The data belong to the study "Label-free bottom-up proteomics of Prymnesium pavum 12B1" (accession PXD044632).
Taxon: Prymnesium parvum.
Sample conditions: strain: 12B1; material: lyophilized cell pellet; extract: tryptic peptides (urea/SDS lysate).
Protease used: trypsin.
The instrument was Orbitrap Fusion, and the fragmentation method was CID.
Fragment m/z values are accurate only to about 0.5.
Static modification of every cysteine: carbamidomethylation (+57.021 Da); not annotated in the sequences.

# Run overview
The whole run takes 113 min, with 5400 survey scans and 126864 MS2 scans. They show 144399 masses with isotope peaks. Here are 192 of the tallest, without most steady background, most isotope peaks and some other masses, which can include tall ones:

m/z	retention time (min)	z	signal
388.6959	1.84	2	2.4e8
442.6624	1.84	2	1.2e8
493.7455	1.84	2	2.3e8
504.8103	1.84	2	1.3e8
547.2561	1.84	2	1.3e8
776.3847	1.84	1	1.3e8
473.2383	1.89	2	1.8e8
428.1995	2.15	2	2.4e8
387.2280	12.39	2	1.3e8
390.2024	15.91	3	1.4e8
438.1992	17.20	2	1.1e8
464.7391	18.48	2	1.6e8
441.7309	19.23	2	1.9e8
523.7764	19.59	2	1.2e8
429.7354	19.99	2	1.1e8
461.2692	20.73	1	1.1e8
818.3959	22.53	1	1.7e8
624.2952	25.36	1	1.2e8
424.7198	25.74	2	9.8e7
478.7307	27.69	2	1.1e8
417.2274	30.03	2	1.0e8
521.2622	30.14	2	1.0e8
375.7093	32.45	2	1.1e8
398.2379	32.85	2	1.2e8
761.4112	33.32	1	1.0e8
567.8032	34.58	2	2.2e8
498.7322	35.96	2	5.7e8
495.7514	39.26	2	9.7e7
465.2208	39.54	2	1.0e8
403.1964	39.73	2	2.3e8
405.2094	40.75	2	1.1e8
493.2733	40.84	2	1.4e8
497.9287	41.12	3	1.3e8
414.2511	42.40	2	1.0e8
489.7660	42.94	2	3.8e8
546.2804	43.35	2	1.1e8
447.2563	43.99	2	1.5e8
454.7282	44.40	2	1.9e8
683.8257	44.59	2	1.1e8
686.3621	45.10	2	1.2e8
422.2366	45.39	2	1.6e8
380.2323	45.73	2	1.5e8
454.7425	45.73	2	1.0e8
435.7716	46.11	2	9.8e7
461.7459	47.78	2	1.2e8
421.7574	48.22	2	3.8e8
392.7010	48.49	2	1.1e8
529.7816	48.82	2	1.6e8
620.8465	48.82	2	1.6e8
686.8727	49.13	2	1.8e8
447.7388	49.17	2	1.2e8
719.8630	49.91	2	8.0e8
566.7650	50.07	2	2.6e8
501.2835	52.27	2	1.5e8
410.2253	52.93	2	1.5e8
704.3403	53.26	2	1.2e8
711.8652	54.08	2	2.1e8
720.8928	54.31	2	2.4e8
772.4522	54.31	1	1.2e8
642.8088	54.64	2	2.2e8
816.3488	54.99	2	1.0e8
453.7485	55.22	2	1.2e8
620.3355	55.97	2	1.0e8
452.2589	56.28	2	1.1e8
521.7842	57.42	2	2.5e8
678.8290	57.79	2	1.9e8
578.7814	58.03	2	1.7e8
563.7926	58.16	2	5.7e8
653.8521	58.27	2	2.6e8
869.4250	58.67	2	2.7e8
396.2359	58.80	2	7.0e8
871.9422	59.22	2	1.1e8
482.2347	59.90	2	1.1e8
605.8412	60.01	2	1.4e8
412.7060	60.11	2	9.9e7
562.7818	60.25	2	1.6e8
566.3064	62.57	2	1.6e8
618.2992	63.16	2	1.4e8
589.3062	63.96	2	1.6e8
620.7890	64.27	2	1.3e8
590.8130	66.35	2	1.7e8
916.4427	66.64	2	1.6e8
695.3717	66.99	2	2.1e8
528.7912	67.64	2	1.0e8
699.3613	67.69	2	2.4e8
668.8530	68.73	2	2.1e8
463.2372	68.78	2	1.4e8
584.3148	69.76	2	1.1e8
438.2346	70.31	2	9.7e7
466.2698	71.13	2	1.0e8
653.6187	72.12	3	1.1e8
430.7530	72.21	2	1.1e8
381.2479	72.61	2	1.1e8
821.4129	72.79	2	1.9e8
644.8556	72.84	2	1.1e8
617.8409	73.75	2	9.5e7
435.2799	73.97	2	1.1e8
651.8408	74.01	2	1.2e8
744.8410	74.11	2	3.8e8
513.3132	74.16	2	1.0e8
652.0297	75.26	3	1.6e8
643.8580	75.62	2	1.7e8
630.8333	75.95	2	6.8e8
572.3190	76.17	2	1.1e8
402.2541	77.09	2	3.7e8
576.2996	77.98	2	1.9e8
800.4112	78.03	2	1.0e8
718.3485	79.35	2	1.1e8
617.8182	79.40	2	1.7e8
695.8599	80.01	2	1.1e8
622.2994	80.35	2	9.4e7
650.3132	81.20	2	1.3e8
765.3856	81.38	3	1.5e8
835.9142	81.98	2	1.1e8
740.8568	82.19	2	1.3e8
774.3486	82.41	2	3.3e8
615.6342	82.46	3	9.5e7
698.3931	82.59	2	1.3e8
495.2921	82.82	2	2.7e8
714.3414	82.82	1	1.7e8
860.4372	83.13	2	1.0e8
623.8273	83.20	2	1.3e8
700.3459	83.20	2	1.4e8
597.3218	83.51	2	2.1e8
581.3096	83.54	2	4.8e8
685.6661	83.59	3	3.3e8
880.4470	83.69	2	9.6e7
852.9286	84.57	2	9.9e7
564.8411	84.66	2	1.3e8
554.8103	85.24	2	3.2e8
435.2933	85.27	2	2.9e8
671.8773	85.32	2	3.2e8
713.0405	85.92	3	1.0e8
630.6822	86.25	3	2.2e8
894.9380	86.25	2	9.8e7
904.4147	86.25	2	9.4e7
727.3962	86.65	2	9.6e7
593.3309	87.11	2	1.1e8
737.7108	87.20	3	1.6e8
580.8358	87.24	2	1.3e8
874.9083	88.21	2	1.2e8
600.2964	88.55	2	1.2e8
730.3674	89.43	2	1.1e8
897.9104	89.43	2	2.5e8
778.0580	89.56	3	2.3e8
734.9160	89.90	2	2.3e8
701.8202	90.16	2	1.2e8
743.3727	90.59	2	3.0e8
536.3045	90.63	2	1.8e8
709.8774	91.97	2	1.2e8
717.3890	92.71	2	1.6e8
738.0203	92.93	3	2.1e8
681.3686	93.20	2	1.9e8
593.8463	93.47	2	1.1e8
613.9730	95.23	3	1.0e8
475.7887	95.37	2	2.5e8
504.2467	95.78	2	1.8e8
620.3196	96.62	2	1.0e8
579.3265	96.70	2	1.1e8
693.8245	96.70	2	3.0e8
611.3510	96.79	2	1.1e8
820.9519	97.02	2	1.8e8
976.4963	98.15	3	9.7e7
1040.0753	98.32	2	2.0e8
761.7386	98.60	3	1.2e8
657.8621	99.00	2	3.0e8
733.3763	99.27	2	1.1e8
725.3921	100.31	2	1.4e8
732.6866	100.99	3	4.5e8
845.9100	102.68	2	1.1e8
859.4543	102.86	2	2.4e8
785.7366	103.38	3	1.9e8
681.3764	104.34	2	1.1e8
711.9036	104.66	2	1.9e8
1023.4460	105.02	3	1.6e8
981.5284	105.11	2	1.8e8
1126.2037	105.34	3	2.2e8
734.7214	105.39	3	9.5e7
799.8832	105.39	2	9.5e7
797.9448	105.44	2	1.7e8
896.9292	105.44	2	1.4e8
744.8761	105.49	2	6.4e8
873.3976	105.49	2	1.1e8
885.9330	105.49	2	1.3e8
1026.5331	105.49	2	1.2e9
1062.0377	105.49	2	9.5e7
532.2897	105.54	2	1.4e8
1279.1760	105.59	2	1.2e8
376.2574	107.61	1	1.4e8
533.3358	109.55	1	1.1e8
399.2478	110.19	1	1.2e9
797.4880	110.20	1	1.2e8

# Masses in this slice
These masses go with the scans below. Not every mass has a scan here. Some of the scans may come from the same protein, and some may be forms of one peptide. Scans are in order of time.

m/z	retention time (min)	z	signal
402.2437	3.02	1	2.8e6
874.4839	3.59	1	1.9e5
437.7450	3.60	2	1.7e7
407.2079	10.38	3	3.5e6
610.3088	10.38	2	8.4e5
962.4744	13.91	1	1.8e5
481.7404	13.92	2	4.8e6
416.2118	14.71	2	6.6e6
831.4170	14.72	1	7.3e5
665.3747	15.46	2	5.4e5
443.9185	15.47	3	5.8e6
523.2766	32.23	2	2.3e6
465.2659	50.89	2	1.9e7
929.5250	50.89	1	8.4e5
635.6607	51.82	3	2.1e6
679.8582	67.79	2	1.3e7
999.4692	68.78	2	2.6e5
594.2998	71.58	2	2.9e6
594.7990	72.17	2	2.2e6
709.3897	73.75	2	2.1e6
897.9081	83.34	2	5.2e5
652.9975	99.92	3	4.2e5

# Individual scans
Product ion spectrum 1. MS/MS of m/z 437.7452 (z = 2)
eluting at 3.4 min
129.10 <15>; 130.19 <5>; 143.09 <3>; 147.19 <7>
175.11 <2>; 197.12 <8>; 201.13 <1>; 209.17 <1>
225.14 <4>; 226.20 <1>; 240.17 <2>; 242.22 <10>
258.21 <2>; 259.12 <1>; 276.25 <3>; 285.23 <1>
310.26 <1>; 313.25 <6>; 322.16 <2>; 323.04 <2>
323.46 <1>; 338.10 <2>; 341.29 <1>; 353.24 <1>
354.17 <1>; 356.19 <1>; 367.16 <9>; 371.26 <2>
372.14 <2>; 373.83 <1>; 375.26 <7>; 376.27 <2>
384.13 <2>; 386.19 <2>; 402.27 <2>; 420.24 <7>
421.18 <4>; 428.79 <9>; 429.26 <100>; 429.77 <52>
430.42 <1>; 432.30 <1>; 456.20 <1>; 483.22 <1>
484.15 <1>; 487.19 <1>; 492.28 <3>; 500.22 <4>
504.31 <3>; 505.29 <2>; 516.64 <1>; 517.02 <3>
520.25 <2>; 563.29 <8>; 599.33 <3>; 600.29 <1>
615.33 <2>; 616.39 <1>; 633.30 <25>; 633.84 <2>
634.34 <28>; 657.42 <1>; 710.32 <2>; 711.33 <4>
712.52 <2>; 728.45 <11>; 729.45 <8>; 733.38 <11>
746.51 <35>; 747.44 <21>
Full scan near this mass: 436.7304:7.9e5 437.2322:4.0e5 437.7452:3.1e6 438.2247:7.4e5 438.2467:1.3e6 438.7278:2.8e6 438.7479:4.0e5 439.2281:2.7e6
Peak labels:
746.51 → y6
633.30 → y5
747.44 → y6 isotope
129.10 → y1-H2O
728.45 → b6
242.22 → b2
428.79 → parent-H2O++
375.26 → y3
147.19 → y1
500.22 → b4
711.33 → b6-NH3
225.14 → b2-NH3
504.31 → y4
599.33 → b5
276.25 → y2
258.21 → y2-H2O
376.27 → y3 isotope
712.52 → b6-NH3 isotope
600.29 → b5 isotope
Assignment: KIEEVEK, very strong
Source protein: Crinkler (CRN) family protein (AB1Y20_007406, A0AB34IUX1)

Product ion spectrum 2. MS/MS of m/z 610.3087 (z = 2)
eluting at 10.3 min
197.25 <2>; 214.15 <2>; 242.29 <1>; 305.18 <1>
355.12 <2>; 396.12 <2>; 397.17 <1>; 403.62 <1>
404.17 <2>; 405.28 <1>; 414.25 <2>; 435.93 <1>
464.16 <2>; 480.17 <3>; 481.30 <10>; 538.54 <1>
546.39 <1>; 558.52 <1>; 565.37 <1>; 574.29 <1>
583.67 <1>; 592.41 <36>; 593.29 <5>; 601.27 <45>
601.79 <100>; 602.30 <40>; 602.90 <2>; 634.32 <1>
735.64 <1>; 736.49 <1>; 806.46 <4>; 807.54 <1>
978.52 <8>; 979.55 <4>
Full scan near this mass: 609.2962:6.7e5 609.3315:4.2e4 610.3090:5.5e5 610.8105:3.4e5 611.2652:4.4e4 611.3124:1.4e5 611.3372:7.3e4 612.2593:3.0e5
Peak labels:
601.27 → parent-H2O++
978.52 → y9
806.46 → y7
979.55 → y9 isotope
414.25 → b4
404.17 → y3
807.54 → y7 isotope
Assignment: QIGDATTEKEK, very strong
Source protein: Crinkler (CRN) family protein (AB1Y20_007406, A0AB34IUX1)

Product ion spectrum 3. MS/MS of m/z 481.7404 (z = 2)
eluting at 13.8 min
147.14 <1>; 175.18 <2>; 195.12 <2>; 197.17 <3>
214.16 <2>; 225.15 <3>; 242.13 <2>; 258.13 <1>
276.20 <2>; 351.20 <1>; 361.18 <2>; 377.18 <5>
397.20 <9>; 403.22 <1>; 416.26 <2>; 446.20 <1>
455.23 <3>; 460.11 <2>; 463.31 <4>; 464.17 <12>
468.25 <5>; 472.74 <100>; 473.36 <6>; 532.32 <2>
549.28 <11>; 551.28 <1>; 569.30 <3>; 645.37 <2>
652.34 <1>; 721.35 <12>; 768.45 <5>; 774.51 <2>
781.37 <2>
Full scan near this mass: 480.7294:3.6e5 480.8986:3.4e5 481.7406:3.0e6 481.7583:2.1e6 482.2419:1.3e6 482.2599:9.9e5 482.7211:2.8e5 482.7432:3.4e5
Relative to scan 2, this peptide measures about 257.14 Da lighter. Shifted by that mass: that scan's y3 to 147.14 (y1 here), y7 to 549.28 (y5 here), y9 to 721.35 (y7 here).
Peak labels:
472.74 → parent-H2O++
721.35 → y7
549.28 → y5
397.20 → b4-NH3
468.25 → b5-NH3
377.18 → y3
225.15 → b2-NH3
569.30 → b6-NH3
214.16 → a2
276.20 → y2
242.13 → b2
361.18 → y7++
147.14 → y1
Assignment: QIGDATTEK, very strong
Source protein: Crinkler (CRN) family protein (AB1Y20_007406, A0AB34IUX1)

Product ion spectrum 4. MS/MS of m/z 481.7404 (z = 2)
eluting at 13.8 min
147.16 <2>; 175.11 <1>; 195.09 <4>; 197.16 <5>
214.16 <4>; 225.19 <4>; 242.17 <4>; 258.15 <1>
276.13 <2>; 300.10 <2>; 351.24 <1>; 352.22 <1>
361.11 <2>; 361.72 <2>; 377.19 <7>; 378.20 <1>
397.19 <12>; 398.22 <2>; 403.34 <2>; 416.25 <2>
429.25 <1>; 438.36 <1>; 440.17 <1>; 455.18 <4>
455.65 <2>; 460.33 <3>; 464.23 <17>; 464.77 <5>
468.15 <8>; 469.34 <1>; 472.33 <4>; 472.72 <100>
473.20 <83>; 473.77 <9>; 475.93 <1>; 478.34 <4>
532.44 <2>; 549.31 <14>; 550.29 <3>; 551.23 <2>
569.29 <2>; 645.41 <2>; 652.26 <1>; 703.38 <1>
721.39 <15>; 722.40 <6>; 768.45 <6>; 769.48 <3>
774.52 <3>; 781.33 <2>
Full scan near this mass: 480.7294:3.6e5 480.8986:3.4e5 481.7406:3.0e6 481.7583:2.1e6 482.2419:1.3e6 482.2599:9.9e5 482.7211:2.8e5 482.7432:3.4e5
The same precursor as scan 3 and at about the same time. Recurring here: that scan's b2, y1, y2, y3, y5 and y7.
Peak labels:
472.72 → parent-H2O++
721.39 → y7
549.31 → y5
397.19 → b4-NH3
468.15 → b5-NH3
377.19 → y3
722.40 → y7 isotope
214.16 → a2
478.34 → y4
242.17 → b2
225.19 → b2-NH3
550.29 → y5 isotope
460.33 → y4-H2O
569.29 → b6-NH3
398.22 → b4-NH3 isotope
276.13 → y2
147.16 → y1
378.20 → y3 isotope
469.34 → b5-NH3 isotope
Assignment: QIGDATTEK, very strong
Source protein: Crinkler (CRN) family protein (AB1Y20_007406, A0AB34IUX1)

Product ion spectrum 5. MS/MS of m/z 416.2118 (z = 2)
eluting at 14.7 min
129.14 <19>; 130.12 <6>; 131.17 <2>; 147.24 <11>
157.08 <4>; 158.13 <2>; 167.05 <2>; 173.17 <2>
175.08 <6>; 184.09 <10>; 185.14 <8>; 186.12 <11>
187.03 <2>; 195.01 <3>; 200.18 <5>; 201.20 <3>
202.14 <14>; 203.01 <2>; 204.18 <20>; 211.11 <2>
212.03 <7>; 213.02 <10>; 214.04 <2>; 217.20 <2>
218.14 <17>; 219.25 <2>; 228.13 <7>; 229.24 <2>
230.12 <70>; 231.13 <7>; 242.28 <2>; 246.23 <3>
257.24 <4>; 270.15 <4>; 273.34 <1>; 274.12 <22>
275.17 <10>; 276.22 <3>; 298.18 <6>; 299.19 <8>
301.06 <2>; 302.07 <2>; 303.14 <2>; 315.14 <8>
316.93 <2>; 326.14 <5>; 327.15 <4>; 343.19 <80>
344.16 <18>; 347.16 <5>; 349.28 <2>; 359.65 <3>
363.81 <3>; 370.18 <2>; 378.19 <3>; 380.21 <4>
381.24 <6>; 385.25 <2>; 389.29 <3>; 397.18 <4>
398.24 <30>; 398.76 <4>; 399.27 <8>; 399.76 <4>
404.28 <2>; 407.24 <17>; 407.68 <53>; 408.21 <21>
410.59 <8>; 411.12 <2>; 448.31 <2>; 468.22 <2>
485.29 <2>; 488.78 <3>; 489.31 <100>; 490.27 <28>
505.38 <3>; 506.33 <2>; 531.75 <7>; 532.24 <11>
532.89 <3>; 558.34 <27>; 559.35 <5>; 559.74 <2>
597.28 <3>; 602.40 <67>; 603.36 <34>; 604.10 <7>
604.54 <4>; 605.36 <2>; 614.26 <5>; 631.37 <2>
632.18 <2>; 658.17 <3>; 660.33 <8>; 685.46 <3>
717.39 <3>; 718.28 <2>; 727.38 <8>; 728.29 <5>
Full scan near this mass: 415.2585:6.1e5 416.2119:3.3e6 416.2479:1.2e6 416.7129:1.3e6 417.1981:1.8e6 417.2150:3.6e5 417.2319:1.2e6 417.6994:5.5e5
Peak labels:
489.31 → y5
343.19 → b3
230.12 → b2
602.40 → y6
407.68 → parent-H2O++
603.36 → y6 isotope
490.27 → y5 isotope
129.14 → y1-H2O
218.14 → y2
202.14 → a2
147.24 → y1
213.02 → b2-NH3
315.14 → a3
212.03 → b2-H2O
614.26 → b6
200.18 → y2-H2O
347.16 → y3
326.14 → b3-NH3
397.18 → b4-NH3
597.28 → b6-NH3
717.39 → y7
468.22 → b5-NH3
718.28 → y7 isotope
Assignment: NDIAAEAK, strong
Source protein: Crinkler (CRN) family protein (AB1Y20_007406, A0AB34IUX1)

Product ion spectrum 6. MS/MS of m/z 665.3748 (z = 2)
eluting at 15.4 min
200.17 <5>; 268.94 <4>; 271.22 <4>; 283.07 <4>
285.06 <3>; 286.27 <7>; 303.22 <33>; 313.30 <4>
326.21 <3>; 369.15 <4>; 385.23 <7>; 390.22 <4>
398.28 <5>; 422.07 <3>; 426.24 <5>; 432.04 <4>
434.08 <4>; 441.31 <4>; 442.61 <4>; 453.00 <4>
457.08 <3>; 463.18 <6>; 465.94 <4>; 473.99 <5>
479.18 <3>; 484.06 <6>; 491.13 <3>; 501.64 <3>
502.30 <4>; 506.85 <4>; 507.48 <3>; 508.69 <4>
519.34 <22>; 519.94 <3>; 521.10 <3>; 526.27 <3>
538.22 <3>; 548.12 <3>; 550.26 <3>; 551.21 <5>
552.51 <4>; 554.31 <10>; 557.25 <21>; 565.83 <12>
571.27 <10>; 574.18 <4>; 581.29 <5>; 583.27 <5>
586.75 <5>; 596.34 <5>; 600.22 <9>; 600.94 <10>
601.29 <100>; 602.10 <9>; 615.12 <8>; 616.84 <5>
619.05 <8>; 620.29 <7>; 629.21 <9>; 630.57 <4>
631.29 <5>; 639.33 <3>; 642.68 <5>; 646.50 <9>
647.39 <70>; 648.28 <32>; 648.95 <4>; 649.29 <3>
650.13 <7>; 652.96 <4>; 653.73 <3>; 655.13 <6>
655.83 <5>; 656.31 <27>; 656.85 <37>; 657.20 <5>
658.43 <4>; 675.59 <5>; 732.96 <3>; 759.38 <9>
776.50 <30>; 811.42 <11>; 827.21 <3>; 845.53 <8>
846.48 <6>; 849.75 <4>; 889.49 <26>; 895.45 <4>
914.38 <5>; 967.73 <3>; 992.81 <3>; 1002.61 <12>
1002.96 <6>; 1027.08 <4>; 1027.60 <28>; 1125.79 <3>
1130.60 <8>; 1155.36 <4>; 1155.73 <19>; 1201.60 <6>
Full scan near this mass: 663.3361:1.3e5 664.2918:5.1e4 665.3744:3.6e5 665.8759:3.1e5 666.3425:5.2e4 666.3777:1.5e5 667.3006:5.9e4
Peak labels:
601.29 → y10++
656.85 → parent-H2O++
303.22 → y2
776.50 → y6
1027.60 → b9
889.49 → y7
519.34 → y4
1155.73 → b10
565.83 → y9++
1002.61 → y8
811.42 → b7
554.31 → b5
759.38 → y6-NH3
1130.60 → y9
1201.60 → y10
200.17 → b2
631.29 → y5-NH3
441.31 → b4
Assignment: KAQLLQESEKR, very strong
Source protein: Crinkler (CRN) family protein (AB1Y20_007406, A0AB34IUX1)

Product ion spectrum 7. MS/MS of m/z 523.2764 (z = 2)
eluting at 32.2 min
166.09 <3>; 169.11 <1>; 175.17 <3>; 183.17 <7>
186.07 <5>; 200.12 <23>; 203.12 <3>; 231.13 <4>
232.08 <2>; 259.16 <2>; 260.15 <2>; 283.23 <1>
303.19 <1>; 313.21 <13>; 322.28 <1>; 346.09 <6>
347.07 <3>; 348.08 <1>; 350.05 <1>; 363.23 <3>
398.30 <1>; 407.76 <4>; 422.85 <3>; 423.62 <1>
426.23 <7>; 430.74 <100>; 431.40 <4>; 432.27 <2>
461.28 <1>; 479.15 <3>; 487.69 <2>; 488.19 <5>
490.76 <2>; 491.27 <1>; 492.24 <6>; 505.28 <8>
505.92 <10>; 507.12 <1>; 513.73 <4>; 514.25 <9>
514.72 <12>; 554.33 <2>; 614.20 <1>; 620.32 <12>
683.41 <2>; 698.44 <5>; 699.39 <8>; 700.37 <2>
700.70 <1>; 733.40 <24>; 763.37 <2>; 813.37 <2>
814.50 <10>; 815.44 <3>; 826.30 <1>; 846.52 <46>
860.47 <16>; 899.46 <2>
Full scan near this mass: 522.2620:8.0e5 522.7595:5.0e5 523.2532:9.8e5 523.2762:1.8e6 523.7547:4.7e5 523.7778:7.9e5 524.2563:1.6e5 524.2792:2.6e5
Peak labels:
846.52 → y7
733.40 → y6
200.12 → b2
313.21 → b3
620.32 → y5
514.25 → parent-H2O++
426.23 → b4
183.17 → b2-NH3
346.09 → y3-NH3
492.24 → y4
363.23 → y3
554.33 → b5
899.46 → b8
683.41 → b6
Assignment: AQLLQESEK, very strong
Source protein: Crinkler (CRN) family protein (AB1Y20_007406, A0AB34IUX1)

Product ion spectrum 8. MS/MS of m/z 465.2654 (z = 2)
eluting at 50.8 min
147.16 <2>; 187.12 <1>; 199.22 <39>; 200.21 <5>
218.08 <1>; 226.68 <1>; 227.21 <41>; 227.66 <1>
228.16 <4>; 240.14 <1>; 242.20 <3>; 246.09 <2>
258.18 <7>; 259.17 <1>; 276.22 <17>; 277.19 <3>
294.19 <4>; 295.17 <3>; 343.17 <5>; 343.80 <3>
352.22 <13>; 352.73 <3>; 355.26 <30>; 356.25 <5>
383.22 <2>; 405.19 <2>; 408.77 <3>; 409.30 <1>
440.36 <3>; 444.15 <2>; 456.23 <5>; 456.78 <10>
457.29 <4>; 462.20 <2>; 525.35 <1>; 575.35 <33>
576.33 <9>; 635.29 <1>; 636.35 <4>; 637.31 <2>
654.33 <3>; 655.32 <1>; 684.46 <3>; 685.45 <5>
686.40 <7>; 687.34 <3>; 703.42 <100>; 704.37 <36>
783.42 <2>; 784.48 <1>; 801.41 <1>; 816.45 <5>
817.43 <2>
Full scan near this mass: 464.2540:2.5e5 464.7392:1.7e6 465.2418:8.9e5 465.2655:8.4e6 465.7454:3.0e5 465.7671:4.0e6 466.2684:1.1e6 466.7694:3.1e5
Peak labels:
703.42 → y6
227.21 → b2
199.22 → a2
704.37 → y6 isotope
575.35 → y5
355.26 → b3
276.22 → y2
352.22 → y6++
576.33 → y5 isotope
686.40 → y6-NH3
258.18 → y2-H2O
356.25 → b3 isotope
685.45 → y6-H2O
816.45 → y7
636.35 → b6-H2O
654.33 → b6
408.77 → y7++
687.34 → y6-NH3 isotope
440.36 → a4
783.42 → b7
817.43 → y7 isotope
147.16 → y1
405.19 → y3
525.35 → b5
655.32 → b6 isotope
784.48 → b7 isotope
Assignment: LLQLGEEK, very strong
Source protein: Crinkler (CRN) family protein (AB1Y20_007406, A0AB34IUX1)

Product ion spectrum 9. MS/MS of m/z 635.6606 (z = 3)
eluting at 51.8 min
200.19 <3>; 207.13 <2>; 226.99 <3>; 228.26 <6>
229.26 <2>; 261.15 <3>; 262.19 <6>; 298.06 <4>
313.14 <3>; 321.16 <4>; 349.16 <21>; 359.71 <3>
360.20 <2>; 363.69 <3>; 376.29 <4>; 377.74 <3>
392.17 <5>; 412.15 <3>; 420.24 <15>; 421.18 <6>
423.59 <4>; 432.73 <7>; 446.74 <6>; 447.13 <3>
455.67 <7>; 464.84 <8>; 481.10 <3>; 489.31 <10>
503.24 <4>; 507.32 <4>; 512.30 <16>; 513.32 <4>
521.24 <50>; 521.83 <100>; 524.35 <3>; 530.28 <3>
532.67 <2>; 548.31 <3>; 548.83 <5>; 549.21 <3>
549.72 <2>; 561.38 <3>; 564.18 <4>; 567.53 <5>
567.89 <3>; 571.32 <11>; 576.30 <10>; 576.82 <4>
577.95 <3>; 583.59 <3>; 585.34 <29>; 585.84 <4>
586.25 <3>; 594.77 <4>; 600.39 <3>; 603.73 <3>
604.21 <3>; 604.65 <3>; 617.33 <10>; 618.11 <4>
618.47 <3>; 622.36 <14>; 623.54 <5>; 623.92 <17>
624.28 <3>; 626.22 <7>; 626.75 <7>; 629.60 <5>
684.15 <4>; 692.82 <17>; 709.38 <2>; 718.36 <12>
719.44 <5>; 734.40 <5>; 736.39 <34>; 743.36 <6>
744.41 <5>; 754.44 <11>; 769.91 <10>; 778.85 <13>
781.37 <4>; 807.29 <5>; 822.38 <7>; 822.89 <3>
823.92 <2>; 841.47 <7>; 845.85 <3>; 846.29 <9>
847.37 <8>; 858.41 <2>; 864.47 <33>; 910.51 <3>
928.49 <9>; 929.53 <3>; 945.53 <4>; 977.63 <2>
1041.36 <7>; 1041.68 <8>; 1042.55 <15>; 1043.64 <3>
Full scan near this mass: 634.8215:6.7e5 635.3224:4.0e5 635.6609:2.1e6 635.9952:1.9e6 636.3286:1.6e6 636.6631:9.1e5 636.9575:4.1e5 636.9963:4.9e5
Peak labels:
521.24 → y5
736.39 → y7
864.47 → y8
585.34 → b11++
349.16 → y3
623.92 → y12-H2O++
692.82 → b13++
512.30 → b10-H2O++
420.24 → y4
622.36 → y6
778.85 → b15++
718.36 → y7-H2O
754.44 → b7
489.31 → y9++
576.30 → y11++ or b11-H2O++
769.91 → b15-H2O++
928.49 → b9
1041.68 → b10
464.84 → b9++
841.47 → b8
421.18 → y4 isotope
262.19 → y2
623.54 → y6 isotope
503.24 → y5-H2O
929.53 → b9 isotope
Assignment: QRVEAGLSSLQNTTASSR, very strong
Source protein: Crinkler (CRN) family protein (AB1Y20_007406, A0AB34IUX1)

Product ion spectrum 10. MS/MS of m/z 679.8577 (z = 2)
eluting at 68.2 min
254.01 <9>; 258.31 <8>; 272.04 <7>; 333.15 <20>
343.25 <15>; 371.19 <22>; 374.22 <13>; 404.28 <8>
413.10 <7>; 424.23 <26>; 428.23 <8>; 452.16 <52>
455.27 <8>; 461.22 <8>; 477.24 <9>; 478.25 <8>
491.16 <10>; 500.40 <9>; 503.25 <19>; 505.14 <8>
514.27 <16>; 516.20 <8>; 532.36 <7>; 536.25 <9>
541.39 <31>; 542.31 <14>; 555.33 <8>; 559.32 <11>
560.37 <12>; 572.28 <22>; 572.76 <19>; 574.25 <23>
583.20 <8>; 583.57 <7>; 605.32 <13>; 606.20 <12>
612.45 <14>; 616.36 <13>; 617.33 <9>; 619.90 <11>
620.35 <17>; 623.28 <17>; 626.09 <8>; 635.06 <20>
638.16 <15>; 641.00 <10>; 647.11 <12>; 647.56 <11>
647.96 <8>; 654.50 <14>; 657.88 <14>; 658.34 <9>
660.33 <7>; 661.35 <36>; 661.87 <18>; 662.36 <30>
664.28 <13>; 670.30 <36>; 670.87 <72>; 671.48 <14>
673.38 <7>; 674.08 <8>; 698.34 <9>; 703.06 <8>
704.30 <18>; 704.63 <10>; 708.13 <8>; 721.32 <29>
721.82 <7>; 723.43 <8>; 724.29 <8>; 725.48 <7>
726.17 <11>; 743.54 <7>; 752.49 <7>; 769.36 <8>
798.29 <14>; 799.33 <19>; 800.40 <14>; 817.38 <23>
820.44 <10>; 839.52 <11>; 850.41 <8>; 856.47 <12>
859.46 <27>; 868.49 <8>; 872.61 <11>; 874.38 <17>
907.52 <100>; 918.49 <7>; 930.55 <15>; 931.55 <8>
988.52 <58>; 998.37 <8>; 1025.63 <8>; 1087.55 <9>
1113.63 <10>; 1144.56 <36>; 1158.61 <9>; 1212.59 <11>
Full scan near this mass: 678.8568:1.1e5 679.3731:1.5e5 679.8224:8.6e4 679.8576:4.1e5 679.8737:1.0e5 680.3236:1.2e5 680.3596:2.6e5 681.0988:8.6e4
Peak labels:
670.87 → parent-H2O++
988.52 → y8
1144.56 → y10
859.46 → y7
371.19 → b4
503.25 → y4
572.76 → y10++
623.28 → y11++
343.25 → a4
616.36 → y5
374.22 → y3
856.47 → b8
1212.59 → b11
1113.63 → b10
1087.55 → y9
272.04 → b3
Assignment: ITGVENEIEQVK, very strong
Source protein: Crinkler (CRN) family protein (AB1Y20_007406, A0AB34IUX1)

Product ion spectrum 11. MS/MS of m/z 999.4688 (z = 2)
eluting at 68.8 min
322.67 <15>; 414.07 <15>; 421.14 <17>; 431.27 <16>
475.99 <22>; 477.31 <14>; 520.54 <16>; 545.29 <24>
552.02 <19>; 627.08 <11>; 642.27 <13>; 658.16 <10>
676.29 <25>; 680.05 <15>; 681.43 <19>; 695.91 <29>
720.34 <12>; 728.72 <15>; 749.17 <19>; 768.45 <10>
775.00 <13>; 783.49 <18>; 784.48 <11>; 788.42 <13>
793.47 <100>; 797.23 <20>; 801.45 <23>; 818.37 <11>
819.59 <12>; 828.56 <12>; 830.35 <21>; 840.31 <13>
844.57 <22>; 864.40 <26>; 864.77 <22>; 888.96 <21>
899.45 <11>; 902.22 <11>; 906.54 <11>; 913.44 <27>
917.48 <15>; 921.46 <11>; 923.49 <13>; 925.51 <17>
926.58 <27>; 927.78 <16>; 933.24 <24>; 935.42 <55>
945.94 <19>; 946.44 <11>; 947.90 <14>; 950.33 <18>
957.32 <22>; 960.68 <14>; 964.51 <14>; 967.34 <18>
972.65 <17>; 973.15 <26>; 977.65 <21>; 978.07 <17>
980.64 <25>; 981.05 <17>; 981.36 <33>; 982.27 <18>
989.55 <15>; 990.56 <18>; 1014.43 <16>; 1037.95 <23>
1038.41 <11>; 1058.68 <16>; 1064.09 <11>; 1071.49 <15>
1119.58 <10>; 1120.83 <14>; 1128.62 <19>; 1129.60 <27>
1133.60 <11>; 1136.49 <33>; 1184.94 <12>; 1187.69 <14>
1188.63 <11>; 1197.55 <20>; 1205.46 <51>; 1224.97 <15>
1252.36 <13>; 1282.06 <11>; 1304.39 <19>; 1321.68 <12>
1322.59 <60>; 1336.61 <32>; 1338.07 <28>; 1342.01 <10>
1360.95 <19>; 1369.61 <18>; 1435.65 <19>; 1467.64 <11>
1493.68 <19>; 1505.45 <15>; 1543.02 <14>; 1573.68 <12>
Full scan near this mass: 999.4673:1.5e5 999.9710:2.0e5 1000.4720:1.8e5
Peak labels:
793.47 → y7
1322.59 → y13
935.42 → y9
1205.46 → b12
1136.49 → y11
864.40 → y8
676.29 → b6
1435.65 → y14
990.56 → parent-H2O++
414.07 → b4-H2O
819.59 → y16++
899.45 → y17++
658.16 → b6-H2O
Assignment: EACAMLGESNAAPELHAVK, very strong
Source protein: a variant or close relative of Crinkler (CRN) family protein (AB1Y20_007406, A0AB34IUX1)

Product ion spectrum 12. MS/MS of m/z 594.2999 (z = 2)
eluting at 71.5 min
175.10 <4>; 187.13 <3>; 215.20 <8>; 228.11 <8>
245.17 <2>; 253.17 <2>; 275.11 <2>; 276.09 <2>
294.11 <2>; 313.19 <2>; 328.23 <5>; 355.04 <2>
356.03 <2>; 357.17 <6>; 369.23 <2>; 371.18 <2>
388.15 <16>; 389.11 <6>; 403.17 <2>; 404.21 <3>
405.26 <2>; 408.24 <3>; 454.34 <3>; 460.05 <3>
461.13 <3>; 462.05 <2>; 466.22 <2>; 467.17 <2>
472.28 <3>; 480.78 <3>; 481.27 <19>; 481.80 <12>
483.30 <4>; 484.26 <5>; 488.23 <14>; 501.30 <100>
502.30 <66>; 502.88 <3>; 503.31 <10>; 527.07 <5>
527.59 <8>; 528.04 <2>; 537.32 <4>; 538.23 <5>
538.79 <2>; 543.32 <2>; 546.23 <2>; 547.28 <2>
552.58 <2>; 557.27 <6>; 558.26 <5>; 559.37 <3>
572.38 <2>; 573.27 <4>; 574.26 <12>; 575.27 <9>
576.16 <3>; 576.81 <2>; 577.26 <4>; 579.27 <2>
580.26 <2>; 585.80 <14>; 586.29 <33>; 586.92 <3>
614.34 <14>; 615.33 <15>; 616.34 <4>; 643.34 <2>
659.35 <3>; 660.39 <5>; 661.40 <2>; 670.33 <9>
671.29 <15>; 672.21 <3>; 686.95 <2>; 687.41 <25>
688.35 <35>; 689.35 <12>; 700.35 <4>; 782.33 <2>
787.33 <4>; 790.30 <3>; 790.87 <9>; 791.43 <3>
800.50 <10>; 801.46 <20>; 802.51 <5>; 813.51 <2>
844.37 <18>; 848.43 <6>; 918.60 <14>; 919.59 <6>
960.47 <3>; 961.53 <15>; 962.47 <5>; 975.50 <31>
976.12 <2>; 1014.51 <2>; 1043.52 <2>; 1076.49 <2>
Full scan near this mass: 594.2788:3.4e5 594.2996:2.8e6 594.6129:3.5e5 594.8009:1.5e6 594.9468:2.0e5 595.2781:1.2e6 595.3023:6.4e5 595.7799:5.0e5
Peak labels:
501.30 → y4
687.41 → b5
388.15 → b3
614.34 → y5
574.26 → b4
800.50 → y6
670.33 → b5-NH3
228.11 → b2
557.27 → b4-NH3
484.26 → y4-NH3
483.30 → y4-H2O
175.10 → y1
404.21 → y3
480.78 → y7++
960.47 → y7
659.35 → a5
546.23 → a4
371.18 → b3-NH3
Assignment: LNCWLPTQR, very strong
Source protein: a variant or close relative of Crinkler (CRN) family protein (AB1Y20_007406, A0AB34IUX1)

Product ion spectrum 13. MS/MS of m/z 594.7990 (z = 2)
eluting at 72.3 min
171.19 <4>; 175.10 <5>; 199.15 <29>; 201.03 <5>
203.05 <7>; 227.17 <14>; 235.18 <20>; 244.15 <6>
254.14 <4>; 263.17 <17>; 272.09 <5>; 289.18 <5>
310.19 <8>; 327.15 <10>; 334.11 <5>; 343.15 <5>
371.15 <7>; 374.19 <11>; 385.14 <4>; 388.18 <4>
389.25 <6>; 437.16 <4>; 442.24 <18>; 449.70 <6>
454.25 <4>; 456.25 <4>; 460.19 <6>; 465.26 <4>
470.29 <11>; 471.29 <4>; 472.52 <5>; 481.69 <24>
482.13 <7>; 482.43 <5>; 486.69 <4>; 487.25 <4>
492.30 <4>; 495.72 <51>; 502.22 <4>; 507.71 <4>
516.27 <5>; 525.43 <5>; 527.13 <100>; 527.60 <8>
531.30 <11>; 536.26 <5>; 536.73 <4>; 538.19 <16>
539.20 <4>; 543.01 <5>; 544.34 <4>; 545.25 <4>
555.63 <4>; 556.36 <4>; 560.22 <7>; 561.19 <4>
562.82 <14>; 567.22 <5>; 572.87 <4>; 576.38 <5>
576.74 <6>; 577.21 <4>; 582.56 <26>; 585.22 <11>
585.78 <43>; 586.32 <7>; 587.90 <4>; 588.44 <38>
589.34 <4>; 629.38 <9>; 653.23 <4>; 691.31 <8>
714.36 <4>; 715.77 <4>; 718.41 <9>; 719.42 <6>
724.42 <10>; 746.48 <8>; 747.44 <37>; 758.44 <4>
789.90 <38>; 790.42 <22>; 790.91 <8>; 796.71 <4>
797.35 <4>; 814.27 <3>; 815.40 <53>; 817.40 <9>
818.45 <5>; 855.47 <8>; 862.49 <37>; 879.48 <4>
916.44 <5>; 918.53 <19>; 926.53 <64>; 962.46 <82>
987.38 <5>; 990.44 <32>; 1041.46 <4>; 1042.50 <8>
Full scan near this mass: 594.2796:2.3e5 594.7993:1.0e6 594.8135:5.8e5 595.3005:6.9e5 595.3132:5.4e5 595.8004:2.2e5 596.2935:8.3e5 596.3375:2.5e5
Peak labels:
962.46 → y8
815.40 → y7
585.78 → parent-H2O++
199.15 → a2
481.69 → y8++
790.42 → b7-H2O
538.19 → y9++
227.17 → b2
374.19 → b3
629.38 → y5
310.19 → y2
1042.50 → b9
560.22 → b5
879.48 → b8
758.44 → y6
797.35 → y7-H2O
465.26 → y4-NH3
Assignment: LLM(ox)GEFTAYK, very strong
Source protein: a variant or close relative of Crinkler (CRN) family protein (AB1Y20_007406, A0AB34IUX1)

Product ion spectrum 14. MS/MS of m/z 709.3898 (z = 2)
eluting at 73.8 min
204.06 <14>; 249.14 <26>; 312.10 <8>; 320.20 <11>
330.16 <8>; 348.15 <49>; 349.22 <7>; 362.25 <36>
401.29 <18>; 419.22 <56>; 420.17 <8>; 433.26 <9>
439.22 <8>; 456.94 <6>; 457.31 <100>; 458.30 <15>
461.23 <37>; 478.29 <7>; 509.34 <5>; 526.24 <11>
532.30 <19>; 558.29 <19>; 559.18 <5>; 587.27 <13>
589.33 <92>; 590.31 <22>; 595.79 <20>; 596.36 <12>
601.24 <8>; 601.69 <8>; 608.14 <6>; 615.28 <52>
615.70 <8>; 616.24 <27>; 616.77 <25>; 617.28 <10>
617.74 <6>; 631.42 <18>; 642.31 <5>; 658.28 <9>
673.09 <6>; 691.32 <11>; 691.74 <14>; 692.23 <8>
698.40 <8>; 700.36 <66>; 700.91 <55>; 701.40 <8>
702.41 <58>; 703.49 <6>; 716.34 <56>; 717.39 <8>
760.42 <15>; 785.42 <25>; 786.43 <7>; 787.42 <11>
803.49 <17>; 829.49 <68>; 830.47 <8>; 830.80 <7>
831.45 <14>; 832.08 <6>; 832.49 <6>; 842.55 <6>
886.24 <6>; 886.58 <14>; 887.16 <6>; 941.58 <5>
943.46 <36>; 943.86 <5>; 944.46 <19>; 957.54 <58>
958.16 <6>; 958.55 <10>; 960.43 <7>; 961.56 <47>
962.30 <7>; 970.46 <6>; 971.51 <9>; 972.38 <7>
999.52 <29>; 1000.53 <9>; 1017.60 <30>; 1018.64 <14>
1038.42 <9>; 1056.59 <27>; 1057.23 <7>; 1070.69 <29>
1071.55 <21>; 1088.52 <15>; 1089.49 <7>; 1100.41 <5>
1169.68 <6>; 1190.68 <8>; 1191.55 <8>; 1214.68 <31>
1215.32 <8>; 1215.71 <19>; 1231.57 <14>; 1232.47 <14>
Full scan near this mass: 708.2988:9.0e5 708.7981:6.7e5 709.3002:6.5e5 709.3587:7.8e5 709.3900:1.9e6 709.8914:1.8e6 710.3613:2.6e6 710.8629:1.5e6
Peak labels:
457.31 → y5
589.33 → b5
829.49 → y9
700.36 → parent-H2O++
957.54 → y10
702.41 → b6
716.34 → y8
615.28 → y7
348.15 → b3
961.56 → b9
461.23 → b4
1214.68 → b12
1070.69 → y11
249.14 → b2
785.42 → b7-H2O
590.31 → b5 isotope
1071.55 → y11 isotope
558.29 → y6
803.49 → b7
458.30 → y5 isotope
204.06 → y2
320.20 → a3
433.26 → a4
717.39 → y8 isotope
439.22 → y5-H2O
830.47 → y9 isotope
698.40 → y8-H2O
330.16 → b3-H2O
1169.68 → y12
842.55 → b8-H2O
703.49 → b6 isotope
559.18 → y6 isotope
Assignment: (pyro)-QHVLQLTGTPGVGK, very strong
Source protein: Crinkler (CRN) family protein (AB1Y20_007406, A0AB34IUX1)

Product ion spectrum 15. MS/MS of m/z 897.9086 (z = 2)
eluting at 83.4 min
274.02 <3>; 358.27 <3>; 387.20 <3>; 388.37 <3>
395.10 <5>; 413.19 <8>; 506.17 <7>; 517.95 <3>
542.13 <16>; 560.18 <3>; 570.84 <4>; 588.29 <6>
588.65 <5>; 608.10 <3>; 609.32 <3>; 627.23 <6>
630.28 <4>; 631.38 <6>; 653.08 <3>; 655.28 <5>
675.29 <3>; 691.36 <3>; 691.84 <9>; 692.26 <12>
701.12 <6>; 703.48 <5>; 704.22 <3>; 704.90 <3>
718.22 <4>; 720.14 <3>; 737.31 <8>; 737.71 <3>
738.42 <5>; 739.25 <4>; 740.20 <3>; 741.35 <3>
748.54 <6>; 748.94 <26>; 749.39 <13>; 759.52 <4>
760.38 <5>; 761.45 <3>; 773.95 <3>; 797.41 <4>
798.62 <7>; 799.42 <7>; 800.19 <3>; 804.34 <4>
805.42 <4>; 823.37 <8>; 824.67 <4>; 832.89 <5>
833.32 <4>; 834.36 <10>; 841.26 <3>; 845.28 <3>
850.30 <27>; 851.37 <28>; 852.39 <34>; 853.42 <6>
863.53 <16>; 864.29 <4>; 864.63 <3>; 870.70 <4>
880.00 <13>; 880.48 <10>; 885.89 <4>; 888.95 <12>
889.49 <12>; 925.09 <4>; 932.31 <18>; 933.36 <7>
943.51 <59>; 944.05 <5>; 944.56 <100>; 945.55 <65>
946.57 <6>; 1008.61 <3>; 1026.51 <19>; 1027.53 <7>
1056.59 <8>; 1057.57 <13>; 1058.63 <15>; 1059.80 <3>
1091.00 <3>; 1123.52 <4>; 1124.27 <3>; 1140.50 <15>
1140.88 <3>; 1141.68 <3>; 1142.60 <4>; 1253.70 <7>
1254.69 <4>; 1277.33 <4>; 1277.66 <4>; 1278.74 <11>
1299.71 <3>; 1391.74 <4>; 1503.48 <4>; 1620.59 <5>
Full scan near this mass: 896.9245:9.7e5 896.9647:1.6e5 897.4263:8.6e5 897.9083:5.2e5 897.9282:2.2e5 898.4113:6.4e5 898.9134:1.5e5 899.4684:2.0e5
Peak labels:
1026.51 → y8
932.31 → b8
542.13 → b5
863.53 → y7
1140.50 → y9
749.39 → y12++
692.26 → y11++
888.95 → parent-H2O++
413.19 → b4
1027.53 → y8 isotope
1253.70 → y10
933.36 → b8 isotope
588.29 → y5
395.10 → b4-H2O
655.28 → b6
703.48 → y6
1123.52 → y9-NH3
1277.33 → b11-NH3
1254.69 → y10 isotope
1503.48 → b13-NH3
570.84 → y9++
Assignment: (pyro)-QGEDELNYCDSLLKK, very strong
Source protein: a variant or close relative of Crinkler (CRN) family protein (AB1Y20_007406, A0AB34IUX1)

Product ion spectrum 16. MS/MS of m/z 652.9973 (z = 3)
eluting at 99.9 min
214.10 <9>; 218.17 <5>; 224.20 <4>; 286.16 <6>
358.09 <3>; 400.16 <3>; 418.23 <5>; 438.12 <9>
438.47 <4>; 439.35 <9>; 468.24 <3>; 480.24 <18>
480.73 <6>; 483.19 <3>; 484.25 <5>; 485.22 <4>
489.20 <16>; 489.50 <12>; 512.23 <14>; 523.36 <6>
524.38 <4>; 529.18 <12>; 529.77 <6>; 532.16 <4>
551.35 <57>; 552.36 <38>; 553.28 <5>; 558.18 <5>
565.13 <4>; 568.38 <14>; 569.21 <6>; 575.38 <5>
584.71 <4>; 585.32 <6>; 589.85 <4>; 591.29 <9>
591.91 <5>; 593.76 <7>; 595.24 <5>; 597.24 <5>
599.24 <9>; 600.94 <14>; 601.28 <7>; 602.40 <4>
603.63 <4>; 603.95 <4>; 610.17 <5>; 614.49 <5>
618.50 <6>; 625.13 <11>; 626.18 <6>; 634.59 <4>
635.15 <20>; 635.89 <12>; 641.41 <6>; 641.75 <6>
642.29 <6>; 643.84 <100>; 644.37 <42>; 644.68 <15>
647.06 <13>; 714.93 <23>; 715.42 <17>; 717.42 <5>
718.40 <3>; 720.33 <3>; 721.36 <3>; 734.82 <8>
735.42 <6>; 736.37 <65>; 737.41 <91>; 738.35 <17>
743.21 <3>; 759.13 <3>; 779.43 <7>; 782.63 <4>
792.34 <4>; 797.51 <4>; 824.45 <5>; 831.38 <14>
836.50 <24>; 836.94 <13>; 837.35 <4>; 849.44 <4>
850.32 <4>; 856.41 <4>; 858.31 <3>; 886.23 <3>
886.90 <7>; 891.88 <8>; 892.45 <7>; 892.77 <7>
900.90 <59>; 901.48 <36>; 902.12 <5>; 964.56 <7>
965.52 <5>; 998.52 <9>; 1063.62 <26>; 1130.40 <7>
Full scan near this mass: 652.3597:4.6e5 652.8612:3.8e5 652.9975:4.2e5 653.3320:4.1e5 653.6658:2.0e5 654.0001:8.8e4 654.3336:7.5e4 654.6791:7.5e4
Relative to scan 5, the neutral mass is about 1125.56 Da heavier. The peaks in common include that scan's y2, y5 and y7.
Peak labels:
900.90 → y16++
836.50 → y15++
714.93 → y13++
480.24 → y9++
489.20 → y5
831.38 → y8
512.23 → b5-NH3
600.94 → y16+++
647.06 → parent-H2O+++
529.18 → b5
625.13 → b6-NH3
998.52 → b9
734.82 → b13++
779.43 → y14++
642.29 → b6
286.16 → b3
626.18 → b6-NH3 isotope
529.77 → y10++
418.23 → y4
218.17 → y2
717.42 → y7
Assignment: GVENEIEQVKNDIAAEAK, very strong
Source protein: Crinkler (CRN) family protein (AB1Y20_007406, A0AB34IUX1)

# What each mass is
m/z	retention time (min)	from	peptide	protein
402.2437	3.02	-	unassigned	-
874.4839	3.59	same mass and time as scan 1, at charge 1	KIEEVEK	Crinkler (CRN) family protein (A0AB34IUX1)
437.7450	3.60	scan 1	KIEEVEK	Crinkler (CRN) family protein (A0AB34IUX1)
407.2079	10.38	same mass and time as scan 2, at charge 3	QIGDATTEKEK	Crinkler (CRN) family protein (A0AB34IUX1)
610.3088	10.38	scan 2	QIGDATTEKEK	Crinkler (CRN) family protein (A0AB34IUX1)
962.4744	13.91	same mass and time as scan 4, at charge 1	QIGDATTEK	Crinkler (CRN) family protein (A0AB34IUX1)
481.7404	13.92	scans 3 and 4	QIGDATTEK	Crinkler (CRN) family protein (A0AB34IUX1)
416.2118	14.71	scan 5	NDIAAEAK	Crinkler (CRN) family protein (A0AB34IUX1)
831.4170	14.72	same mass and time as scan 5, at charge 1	NDIAAEAK	Crinkler (CRN) family protein (A0AB34IUX1)
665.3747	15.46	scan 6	KAQLLQESEKR	Crinkler (CRN) family protein (A0AB34IUX1)
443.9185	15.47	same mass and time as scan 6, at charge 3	KAQLLQESEKR	Crinkler (CRN) family protein (A0AB34IUX1)
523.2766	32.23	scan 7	AQLLQESEK	Crinkler (CRN) family protein (A0AB34IUX1)
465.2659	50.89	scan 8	LLQLGEEK	Crinkler (CRN) family protein (A0AB34IUX1)
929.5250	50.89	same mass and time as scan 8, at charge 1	LLQLGEEK	Crinkler (CRN) family protein (A0AB34IUX1)
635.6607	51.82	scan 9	QRVEAGLSSLQNTTASSR	Crinkler (CRN) family protein (A0AB34IUX1)
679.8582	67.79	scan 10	ITGVENEIEQVK	Crinkler (CRN) family protein (A0AB34IUX1)
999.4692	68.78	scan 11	EACAMLGESNAAPELHAVK	a variant or close relative of Crinkler (CRN) family protein (A0AB34IUX1)
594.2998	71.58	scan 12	LNCWLPTQR	a variant or close relative of Crinkler (CRN) family protein (A0AB34IUX1)
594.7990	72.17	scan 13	LLM(ox)GEFTAYK	a variant or close relative of Crinkler (CRN) family protein (A0AB34IUX1)
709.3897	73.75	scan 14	(pyro)-QHVLQLTGTPGVGK	Crinkler (CRN) family protein (A0AB34IUX1)
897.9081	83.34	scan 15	(pyro)-QGEDELNYCDSLLKK	a variant or close relative of Crinkler (CRN) family protein (A0AB34IUX1)
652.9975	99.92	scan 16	GVENEIEQVKNDIAAEAK	Crinkler (CRN) family protein (A0AB34IUX1)

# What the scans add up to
- Scans 1, 2, 3, 4, 5, 6, 7, 8, 9, 10, 11, 12, 13, 14, 15 and 16: 15 peptides of Crinkler (CRN) family protein (AB1Y20_007406, A0AB34IUX1) or of its close relatives.